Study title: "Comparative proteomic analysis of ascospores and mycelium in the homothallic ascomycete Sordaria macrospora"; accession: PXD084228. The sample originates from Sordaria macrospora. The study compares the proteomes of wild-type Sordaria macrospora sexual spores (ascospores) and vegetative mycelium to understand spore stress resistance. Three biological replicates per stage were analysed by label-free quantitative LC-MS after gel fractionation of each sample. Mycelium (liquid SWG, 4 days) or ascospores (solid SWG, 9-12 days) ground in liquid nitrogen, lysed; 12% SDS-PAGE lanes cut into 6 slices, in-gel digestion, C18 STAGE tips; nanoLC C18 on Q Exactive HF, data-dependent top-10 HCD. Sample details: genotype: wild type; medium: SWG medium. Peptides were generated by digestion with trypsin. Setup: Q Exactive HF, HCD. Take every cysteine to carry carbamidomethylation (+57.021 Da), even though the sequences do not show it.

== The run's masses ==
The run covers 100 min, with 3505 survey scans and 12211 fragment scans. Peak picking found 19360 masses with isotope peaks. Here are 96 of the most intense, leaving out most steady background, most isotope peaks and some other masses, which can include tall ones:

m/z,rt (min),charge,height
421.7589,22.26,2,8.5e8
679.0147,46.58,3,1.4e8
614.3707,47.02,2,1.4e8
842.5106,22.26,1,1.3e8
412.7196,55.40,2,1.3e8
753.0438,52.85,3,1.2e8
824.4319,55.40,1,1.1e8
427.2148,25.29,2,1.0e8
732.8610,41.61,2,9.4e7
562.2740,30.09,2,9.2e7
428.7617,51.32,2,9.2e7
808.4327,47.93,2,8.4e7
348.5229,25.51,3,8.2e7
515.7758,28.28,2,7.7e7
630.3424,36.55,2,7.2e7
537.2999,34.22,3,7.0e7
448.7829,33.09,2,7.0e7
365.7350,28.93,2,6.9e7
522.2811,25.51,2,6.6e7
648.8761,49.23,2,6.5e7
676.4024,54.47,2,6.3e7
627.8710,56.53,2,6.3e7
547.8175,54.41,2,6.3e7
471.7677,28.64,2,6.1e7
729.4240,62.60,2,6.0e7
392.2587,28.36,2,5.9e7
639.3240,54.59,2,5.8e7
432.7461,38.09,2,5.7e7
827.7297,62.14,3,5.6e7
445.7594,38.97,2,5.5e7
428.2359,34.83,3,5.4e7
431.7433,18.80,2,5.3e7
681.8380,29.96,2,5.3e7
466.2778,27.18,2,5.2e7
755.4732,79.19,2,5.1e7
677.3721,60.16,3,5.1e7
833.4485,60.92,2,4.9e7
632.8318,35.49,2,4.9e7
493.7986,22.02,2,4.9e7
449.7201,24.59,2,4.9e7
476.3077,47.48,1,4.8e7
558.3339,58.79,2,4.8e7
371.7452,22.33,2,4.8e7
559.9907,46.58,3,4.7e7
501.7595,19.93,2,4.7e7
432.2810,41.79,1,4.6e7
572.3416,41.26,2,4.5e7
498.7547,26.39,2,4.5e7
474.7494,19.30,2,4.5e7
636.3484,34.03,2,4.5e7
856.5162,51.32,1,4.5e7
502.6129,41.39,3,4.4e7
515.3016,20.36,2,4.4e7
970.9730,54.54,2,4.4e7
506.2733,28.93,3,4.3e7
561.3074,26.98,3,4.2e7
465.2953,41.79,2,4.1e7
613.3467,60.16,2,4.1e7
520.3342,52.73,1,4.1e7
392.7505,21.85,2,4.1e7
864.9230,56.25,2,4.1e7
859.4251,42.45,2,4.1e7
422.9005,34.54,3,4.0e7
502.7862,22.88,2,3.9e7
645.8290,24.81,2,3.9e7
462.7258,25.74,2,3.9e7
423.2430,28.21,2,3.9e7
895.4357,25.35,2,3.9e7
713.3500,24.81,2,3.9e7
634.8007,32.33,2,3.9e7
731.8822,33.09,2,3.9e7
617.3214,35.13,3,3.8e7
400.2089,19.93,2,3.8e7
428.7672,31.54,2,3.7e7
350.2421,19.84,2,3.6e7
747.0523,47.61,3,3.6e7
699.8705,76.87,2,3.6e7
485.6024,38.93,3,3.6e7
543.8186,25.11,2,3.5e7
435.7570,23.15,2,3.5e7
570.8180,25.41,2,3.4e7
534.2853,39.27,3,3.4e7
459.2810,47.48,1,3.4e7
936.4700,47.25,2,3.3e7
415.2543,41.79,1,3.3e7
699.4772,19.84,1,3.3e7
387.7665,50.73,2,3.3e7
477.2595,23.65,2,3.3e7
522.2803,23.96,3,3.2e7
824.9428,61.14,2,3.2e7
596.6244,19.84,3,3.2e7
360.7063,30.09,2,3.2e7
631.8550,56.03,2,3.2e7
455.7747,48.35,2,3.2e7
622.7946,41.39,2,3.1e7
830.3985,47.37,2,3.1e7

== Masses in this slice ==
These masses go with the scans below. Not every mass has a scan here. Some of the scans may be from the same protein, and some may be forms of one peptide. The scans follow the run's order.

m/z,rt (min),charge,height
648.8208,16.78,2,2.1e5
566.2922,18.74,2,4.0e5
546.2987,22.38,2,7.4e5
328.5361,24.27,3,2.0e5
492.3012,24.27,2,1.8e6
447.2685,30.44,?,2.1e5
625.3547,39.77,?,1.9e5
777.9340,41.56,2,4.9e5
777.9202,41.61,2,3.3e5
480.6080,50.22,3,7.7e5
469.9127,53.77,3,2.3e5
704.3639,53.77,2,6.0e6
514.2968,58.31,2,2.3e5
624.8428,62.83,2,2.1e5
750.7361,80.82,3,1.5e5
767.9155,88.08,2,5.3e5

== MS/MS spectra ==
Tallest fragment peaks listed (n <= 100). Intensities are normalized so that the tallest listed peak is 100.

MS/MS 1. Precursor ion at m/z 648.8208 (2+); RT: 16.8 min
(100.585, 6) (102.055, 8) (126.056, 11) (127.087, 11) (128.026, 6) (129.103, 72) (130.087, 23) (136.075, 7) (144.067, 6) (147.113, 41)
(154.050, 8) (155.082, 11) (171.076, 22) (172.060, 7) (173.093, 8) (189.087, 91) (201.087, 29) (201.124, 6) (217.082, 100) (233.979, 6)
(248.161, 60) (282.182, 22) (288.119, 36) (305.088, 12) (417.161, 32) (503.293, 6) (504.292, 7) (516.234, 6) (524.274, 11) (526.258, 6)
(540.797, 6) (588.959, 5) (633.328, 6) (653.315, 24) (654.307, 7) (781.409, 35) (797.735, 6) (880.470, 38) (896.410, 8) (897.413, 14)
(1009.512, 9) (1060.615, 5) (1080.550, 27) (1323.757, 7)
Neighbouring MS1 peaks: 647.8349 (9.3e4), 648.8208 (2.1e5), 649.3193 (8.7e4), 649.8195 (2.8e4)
Peak labels: 147.113 is y1, 248.161 is y2, 524.274 is y4, 653.315 is y5, 781.409 is y6, 880.470 is y7, 1009.512 is y8, 1080.550 is y9, 217.082 is b2, 288.119 is b3, 417.161 is b4, 516.234 is b5, 129.103 is y1-H2O, 130.087 is y1-NH3, 189.087 is a2, 173.093 is internal-EA-CO, 201.087 is internal-EA, 102.055 is E immonium
Putative peptide: SEAEVKEFETK, probability 0.99
Source protein: Translationally-controlled tumor protein homolog (SMACR_08885, A0A8S9A393)

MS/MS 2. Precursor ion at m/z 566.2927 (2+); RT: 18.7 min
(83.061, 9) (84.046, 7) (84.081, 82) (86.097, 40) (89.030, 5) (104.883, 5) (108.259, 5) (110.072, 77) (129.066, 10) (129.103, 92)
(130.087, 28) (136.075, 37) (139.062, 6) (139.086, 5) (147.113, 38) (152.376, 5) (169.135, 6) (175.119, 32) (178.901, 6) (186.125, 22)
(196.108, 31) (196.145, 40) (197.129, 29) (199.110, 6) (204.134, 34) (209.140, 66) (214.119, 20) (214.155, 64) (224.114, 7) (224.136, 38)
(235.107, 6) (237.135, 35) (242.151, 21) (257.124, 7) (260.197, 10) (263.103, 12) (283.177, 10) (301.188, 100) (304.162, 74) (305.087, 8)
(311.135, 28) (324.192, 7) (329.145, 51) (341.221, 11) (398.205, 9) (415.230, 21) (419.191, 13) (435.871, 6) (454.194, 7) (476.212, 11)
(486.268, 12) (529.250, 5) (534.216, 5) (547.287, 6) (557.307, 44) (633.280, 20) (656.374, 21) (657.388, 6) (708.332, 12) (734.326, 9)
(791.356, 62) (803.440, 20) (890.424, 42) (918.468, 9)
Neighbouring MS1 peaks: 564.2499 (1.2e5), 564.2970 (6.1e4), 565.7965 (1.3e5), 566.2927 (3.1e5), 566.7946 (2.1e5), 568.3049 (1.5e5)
Peak labels: 175.119 is y1, 304.162 is y2, 419.191 is y3, 534.216 is y4, 633.280 is y5, 734.326 is y6, 791.356 is y7, 890.424 is y8, 242.151 is b2, 341.221 is b3, 224.136 is b2-H2O, 324.192 is b3-NH3, 214.155 is a2, 84.046 is E-H2O immonium, 86.097 is L/I immonium
Putative peptide: QLVGTVDDER, probability 0.90
Source protein: Chalcone isomerase domain-containing protein (SMACR_03921, A0A8S8ZZH1)

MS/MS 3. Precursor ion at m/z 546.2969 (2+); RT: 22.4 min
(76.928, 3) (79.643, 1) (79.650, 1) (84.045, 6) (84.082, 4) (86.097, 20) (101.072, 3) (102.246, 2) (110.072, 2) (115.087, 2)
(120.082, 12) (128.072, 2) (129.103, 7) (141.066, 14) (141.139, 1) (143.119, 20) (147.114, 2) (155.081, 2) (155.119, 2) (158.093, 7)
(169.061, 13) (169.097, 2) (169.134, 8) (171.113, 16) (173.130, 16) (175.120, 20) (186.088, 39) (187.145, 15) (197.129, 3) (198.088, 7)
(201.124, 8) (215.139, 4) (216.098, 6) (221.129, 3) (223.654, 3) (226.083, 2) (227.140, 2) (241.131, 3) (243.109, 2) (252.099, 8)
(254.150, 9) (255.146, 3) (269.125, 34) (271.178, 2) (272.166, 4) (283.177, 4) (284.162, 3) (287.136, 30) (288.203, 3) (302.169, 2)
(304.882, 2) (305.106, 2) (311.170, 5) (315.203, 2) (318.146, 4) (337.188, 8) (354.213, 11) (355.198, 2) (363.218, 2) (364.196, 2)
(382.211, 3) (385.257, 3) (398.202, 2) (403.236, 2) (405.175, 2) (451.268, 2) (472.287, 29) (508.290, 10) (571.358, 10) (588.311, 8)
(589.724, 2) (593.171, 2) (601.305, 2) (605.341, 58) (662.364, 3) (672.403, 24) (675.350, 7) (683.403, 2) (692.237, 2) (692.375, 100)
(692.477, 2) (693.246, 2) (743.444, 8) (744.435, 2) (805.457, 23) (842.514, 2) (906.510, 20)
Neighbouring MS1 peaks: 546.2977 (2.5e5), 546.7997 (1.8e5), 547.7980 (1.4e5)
Peak labels: 175.120 is y1, 288.203 is y2, 451.268 is y3, 508.290 is y4, 605.341 is y5, 692.375 is y6, 805.457 is y7, 403.236 is y7 2+, 906.510 is y8, 186.088 is b2, 287.136 is b3, 271.178 is y2-NH3, 588.311 is y5-NH3, 675.350 is y6-NH3, 169.061 is b2-NH3, 269.125 is b3-H2O, 382.211 is b4-H2O, 158.093 is a2, 155.081 is internal-PG, 173.130 is internal-IS-CO, 187.145 is internal-TI-CO, 197.129 is internal-TI-H2O, 198.088 is internal-NT-H2O, 201.124 is internal-IS, 215.139 is internal-TI, 216.098 is internal-NT, 284.162 is internal-TIS-H2O, 302.169 is internal-TIS, 318.146 is internal-PGY, 355.198 is internal-ISPG, 405.175 is internal-SPGY, 86.097 is L/I immonium
Putative peptide: ANTISPGYIR, probability 0.99
Source protein: L-xylulose reductase (SMACR_02649, A0A8S9A606)

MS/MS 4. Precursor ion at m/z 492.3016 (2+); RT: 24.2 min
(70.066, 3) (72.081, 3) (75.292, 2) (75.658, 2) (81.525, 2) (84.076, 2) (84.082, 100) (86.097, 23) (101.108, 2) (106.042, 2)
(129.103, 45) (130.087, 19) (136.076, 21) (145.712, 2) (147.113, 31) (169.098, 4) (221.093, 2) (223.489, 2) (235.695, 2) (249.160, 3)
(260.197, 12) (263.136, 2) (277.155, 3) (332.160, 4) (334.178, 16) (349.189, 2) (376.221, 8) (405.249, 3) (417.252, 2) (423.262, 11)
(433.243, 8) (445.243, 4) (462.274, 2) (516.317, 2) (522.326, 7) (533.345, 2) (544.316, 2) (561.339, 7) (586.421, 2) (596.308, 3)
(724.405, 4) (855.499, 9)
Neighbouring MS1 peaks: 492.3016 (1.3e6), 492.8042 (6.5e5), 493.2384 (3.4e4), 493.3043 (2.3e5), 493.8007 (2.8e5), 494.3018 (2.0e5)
Peak labels: 147.113 is y1, 260.197 is y2, 423.262 is y3, 522.326 is y4, 855.499 is y7, 349.189 is b3, 462.274 is b4, 561.339 is b5, 724.405 is b6, 129.103 is y1-H2O, 130.087 is y1-NH3, 405.249 is y3-H2O, 169.098 is b2-NH3, 332.160 is b3-NH3, 445.243 is b4-NH3, 544.316 is b5-NH3, 101.108 is a1, 533.345 is a5, 221.093 is internal-GY, 249.160 is internal-YL-CO, 277.155 is internal-YL, 334.178 is internal-GYL, 376.221 is internal-YLV, 433.243 is internal-GYLV, 72.081 is V immonium, 84.082 is K-NH3 immonium, 86.097 is L/I immonium, 136.076 is Y immonium
Putative peptide: KGYLVYLK, probability 0.99
Source protein: Translationally-controlled tumor protein homolog (SMACR_08885, A0A8S9A393)

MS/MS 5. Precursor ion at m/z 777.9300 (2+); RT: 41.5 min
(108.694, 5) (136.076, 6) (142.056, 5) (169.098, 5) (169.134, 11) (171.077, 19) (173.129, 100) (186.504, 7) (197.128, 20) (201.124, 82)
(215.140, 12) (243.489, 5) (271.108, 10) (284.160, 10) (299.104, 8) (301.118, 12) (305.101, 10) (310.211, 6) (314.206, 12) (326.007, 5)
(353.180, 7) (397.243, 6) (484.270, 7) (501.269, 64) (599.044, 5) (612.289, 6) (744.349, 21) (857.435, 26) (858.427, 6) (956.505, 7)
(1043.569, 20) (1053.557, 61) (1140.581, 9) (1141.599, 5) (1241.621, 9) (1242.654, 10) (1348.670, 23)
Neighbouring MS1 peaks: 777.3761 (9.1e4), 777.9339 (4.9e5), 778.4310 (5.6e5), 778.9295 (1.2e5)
Peak labels: 501.269 is y5, 744.349 is y7, 857.435 is y8, 956.505 is y9, 1053.557 is y10, 1140.581 is y11, 1241.621 is y12, 201.124 is b2, 314.206 is b3, 612.289 is y6-H2O, 397.243 is b4-H2O, 484.270 is b5-H2O, 173.129 is a2, 169.098 is internal-PA, 169.134 is internal-PV-CO, 197.128 is internal-PV, 215.140 is internal-LT, 284.160 is internal-SPV, 310.211 is internal-PVL
Putative peptide: SILTSPVLNEPAADK, probability 0.90
Source protein: RNase III domain-containing protein (SMACR_05079, A0A8S8ZWS2)

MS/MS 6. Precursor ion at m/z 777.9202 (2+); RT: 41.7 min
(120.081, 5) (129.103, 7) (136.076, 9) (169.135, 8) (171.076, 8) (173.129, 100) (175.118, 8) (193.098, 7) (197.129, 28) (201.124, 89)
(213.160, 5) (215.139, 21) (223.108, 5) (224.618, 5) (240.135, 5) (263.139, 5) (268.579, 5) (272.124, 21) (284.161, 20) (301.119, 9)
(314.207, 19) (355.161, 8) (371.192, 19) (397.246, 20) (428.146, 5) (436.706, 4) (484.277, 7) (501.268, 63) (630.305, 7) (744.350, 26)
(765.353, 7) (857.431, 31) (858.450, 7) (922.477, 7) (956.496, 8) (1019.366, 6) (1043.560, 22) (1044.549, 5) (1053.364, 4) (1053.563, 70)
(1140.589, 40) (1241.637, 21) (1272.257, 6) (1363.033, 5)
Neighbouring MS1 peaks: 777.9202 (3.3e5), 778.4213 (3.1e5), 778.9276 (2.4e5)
The same precursor as scan 5 and at about the same time. The peaks in common include scan 5's b3, y5, y7, y8, y9, y10, y11 and y12.
Peak labels: 501.268 is y5, 630.305 is y6, 744.350 is y7, 857.431 is y8, 956.496 is y9, 1053.563 is y10, 1140.589 is y11, 1241.637 is y12, 201.124 is b2, 314.207 is b3, 129.103 is y1-H2O, 397.246 is b4-H2O, 484.277 is b5-H2O, 173.129 is a2, 169.135 is internal-PV-CO, 197.129 is internal-PV, 213.160 is internal-VL, 215.139 is internal-LT, 240.135 is internal-PAA, 284.161 is internal-SPV, 355.161 is internal-PAAD
Putative peptide: SILTSPVLNEPAADK, probability 0.90
Source protein: RNase III domain-containing protein (SMACR_05079, A0A8S8ZWS2)

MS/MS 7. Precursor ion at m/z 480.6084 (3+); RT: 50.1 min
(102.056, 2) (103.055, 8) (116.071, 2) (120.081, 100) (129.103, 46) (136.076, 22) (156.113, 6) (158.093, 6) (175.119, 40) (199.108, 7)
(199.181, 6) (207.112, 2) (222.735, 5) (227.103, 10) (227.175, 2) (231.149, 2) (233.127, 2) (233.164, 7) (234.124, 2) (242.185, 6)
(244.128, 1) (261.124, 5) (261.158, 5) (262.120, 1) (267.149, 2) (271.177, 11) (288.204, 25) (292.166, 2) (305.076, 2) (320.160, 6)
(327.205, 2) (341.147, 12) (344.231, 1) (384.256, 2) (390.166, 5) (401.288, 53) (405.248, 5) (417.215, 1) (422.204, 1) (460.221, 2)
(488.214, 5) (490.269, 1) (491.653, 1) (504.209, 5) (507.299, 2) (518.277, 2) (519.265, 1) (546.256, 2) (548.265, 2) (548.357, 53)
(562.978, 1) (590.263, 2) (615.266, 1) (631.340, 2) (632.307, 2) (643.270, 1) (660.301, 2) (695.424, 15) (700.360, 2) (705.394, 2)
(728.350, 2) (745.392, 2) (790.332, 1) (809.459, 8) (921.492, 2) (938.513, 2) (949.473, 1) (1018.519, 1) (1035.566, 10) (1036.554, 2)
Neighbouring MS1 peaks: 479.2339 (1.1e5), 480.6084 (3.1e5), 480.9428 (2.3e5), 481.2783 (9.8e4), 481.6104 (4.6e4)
Peak labels: 175.119 is y1, 288.204 is y2, 401.288 is y3, 548.357 is y4, 695.424 is y5, 809.459 is y6, 938.513 is y7, 1035.566 is y8, 518.277 is y8 2+, 242.185 is b2, 405.248 is b3, 631.340 is b5, 745.392 is b6, 158.093 is y1-NH3, 271.177 is y2-NH3, 384.256 is y3-NH3, 921.492 is y7-NH3, 1018.519 is y8-NH3, 728.350 is b6-NH3, 199.108 is internal-PE-CO, 199.181 is internal-IL-CO, 227.103 is internal-PE, 227.175 is internal-IL, 233.127 is internal-YP-CO, 233.164 is internal-FI-CO, 234.124 is internal-NF-CO, 261.124 is internal-YP, 261.158 is internal-FI, 262.120 is internal-NF, 292.166 is internal-KY, 341.147 is internal-PEN, 390.166 is internal-YPE, 488.214 is internal-PENF, 504.209 is internal-YPEN, 102.056 is E immonium, 120.081 is F immonium, 136.076 is Y immonium
Putative peptide: IKYPENFFILR, probability 0.90 or LKYPENFFLLR, probability 0.10
Source protein: Serine/threonine-protein phosphatase (SMACR_00134, A0A8S8ZSG0)

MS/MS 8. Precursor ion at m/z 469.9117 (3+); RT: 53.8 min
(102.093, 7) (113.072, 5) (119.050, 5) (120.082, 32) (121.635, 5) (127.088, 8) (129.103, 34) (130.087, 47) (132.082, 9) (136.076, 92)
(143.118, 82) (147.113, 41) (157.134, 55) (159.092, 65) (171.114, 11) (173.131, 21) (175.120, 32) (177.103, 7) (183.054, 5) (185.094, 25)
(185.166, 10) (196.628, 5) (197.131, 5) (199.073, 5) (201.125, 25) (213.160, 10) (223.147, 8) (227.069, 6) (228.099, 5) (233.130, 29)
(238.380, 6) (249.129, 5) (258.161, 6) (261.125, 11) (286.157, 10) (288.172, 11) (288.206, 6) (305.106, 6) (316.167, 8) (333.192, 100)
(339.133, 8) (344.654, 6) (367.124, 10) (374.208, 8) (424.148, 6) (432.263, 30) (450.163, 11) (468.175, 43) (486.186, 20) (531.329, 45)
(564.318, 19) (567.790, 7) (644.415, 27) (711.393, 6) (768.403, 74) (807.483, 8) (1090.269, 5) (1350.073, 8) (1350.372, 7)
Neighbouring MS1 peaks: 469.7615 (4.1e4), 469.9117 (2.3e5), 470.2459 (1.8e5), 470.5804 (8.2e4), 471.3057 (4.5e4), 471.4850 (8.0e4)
Peak labels: 147.113 is y1, 333.192 is y2, 432.263 is y3, 531.329 is y4, 644.415 is y5, 807.483 is y6, 129.103 is y1-H2O, 130.087 is y1-NH3, 316.167 is y2-NH3, 227.069 is b2-H2O, 486.186 is b5-H2O, 185.166 is internal-IV-CO, 213.160 is internal-IV, 233.130 is internal-PY-CO, 258.161 is internal-VW-CO, 261.125 is internal-PY, 286.157 is internal-VW, 374.208 is internal-PYI, 136.076 is Y immonium, 159.092 is W immonium
Putative peptide: EDGTTPYIVVWK, probability 0.99
Source protein: Translationally-controlled tumor protein homolog (SMACR_08885, A0A8S9A393)

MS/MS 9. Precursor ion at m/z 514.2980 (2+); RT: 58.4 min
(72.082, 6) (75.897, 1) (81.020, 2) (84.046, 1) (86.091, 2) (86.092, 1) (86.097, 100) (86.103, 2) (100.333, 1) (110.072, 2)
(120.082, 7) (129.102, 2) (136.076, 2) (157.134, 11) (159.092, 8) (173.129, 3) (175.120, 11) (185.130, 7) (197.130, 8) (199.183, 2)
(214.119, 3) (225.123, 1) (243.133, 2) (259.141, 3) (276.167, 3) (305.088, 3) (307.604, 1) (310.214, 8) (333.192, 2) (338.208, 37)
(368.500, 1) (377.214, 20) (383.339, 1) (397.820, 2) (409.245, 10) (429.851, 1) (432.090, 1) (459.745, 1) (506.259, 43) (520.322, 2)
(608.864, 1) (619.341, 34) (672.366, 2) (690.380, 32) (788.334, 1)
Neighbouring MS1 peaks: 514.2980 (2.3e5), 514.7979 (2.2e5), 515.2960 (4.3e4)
Peak labels: 175.120 is y1, 276.167 is y2, 377.214 is y3, 506.259 is y4, 619.341 is y5, 690.380 is y6, 225.123 is b2, 338.208 is b3, 409.245 is b4, 259.141 is y2-NH3, 672.366 is y6-H2O, 84.046 is a1, 197.130 is a2, 310.214 is a3, 157.134 is internal-IA-CO, 185.130 is internal-IA, 243.133 is internal-LE, 86.097 is L/I immonium
Putative peptide: [Gln->pyro-Glu]-QIIALETTR, probability 0.90
Source protein: RNase III domain-containing protein (SMACR_05079, A0A8S8ZWS2)

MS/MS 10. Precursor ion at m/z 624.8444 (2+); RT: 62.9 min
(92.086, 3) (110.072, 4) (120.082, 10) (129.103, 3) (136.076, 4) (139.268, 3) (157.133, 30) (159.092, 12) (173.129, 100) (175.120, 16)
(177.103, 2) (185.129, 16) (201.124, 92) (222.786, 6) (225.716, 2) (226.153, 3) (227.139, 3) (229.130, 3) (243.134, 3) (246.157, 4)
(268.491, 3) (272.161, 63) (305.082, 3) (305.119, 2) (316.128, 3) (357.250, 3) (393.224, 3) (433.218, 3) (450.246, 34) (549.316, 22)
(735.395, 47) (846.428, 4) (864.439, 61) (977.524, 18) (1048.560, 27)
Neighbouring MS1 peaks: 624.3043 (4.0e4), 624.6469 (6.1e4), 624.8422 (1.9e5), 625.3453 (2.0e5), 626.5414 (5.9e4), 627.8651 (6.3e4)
Peak labels: 175.120 is y1, 246.157 is y2, 393.224 is y3, 450.246 is y4, 549.316 is y5, 735.395 is y6, 864.439 is y7, 977.524 is y8, 1048.560 is y9, 201.124 is b2, 272.161 is b3, 229.130 is y2-NH3, 433.218 is y4-NH3, 846.428 is y7-H2O, 173.129 is a2, 157.133 is internal-LA-CO, 185.129 is internal-LA, 243.134 is internal-IE, 316.128 is internal-EW, 120.082 is F immonium, 159.092 is W immonium
Putative peptide: SLAIEWVGFAR, probability 0.99
Source protein: L-xylulose reductase (SMACR_02649, A0A8S9A606)

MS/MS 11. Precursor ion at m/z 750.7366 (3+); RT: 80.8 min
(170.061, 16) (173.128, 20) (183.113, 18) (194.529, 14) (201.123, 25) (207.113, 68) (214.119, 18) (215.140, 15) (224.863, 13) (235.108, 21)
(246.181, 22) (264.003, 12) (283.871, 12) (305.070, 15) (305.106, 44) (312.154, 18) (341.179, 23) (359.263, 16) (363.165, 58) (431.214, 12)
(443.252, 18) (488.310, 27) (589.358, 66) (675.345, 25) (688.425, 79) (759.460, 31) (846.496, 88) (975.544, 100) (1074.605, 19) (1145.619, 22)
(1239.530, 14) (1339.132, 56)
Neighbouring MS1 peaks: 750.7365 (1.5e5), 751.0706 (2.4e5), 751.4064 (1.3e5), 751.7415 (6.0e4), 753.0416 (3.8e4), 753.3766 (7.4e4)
Peak labels: 246.181 is y2, 359.263 is y3, 488.310 is y4, 589.358 is y5, 688.425 is y6, 759.460 is y7, 846.496 is y8, 975.544 is y9, 1074.605 is y10, 1145.619 is y11, 235.108 is b2, 363.165 is b3, 675.345 is b6, 207.113 is a2, 173.128 is internal-VT-CO, 183.113 is internal-VT-H2O, 201.123 is internal-VT, 214.119 is internal-VN, 431.214 is internal-TSLE, 443.252 is internal-VTEI
Putative peptide: AYQVNVTSLEAVESAVTEIVK, probability 0.99
Source protein: L-xylulose reductase (SMACR_02649, A0A8S9A606)

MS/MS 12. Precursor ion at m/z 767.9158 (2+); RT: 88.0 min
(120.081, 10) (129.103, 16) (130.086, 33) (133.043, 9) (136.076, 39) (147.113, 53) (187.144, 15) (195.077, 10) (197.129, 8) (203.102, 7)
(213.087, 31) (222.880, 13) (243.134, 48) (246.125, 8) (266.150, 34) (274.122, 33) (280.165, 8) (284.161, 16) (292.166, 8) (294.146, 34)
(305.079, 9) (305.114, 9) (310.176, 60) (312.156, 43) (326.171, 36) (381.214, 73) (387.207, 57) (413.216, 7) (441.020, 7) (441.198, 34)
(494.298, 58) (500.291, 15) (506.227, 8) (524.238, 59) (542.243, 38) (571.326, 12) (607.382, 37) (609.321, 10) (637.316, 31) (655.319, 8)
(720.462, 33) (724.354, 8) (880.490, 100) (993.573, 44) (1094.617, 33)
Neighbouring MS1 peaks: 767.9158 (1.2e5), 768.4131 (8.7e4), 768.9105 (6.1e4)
Peak labels: 147.113 is y1, 310.176 is y2, 381.214 is y3, 494.298 is y4, 607.382 is y5, 720.462 is y6, 880.490 is y7, 993.573 is y8, 1094.617 is y9, 312.156 is b3, 441.198 is b4, 542.243 is b5, 655.319 is b6, 129.103 is y1-H2O, 130.086 is y1-NH3, 292.166 is y2-H2O, 294.146 is b3-H2O, 524.238 is b5-H2O, 637.316 is b6-H2O, 284.161 is a3, 243.134 is internal-LE, 246.125 is internal-IC-CO, 274.122 is internal-IC, 387.207 is internal-ICL, 500.291 is internal-ICLL, 133.043 is C(cam) immonium, 136.076 is Y immonium
Putative peptide: [Gln->pyro-Glu]-QSLETICLLLAYK, probability 0.99
Source protein: Serine/threonine-protein phosphatase (SMACR_00134, A0A8S8ZSG0)

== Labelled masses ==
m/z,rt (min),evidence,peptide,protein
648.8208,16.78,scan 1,SEAEVKEFETK,Translationally-controlled tumor protein homolog (A0A8S9A393)
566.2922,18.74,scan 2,QLVGTVDDER,Chalcone isomerase domain-containing protein (A0A8S8ZZH1)
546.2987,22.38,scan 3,ANTISPGYIR,L-xylulose reductase (A0A8S9A606)
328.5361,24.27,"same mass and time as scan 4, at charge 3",KGYLVYLK,Translationally-controlled tumor protein homolog (A0A8S9A393)
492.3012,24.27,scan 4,KGYLVYLK,Translationally-controlled tumor protein homolog (A0A8S9A393)
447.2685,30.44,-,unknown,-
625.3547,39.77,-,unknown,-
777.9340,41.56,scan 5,SILTSPVLNEPAADK,RNase III domain-containing protein (A0A8S8ZWS2)
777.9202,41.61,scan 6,SILTSPVLNEPAADK,RNase III domain-containing protein (A0A8S8ZWS2)
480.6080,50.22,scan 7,IKYPENFFILR,Serine/threonine-protein phosphatase (A0A8S8ZSG0)
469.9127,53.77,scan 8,EDGTTPYIVVWK,Translationally-controlled tumor protein homolog (A0A8S9A393)
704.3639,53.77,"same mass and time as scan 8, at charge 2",EDGTTPYIVVWK,Translationally-controlled tumor protein homolog (A0A8S9A393)
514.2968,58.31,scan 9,[Gln->pyro-Glu]-QIIALETTR,RNase III domain-containing protein (A0A8S8ZWS2)
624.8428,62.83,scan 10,SLAIEWVGFAR,L-xylulose reductase (A0A8S9A606)
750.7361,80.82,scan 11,AYQVNVTSLEAVESAVTEIVK,L-xylulose reductase (A0A8S9A606)
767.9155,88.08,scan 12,[Gln->pyro-Glu]-QSLETICLLLAYK,Serine/threonine-protein phosphatase (A0A8S8ZSG0)

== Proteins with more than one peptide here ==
- Scans 1, 4 and 8: 3 peptides of Translationally-controlled tumor protein homolog (SMACR_08885, A0A8S9A393). These scans cover residues 82-89, 105-115 and 152-163 of its 171 residues.
- Scans 3, 10 and 11: 3 peptides of L-xylulose reductase (SMACR_02649, A0A8S9A606). These scans cover residues 85-105 and 213-233 of its 292 residues.
- Scans 5, 6 and 9: 2 peptides of RNase III domain-containing protein (SMACR_05079, A0A8S8ZWS2). These scans cover residues 245-268 of its 365 residues.
- Scans 7 and 12: 2 peptides of Serine/threonine-protein phosphatase (SMACR_00134, A0A8S8ZSG0). These scans cover residues 99-122 of its 323 residues.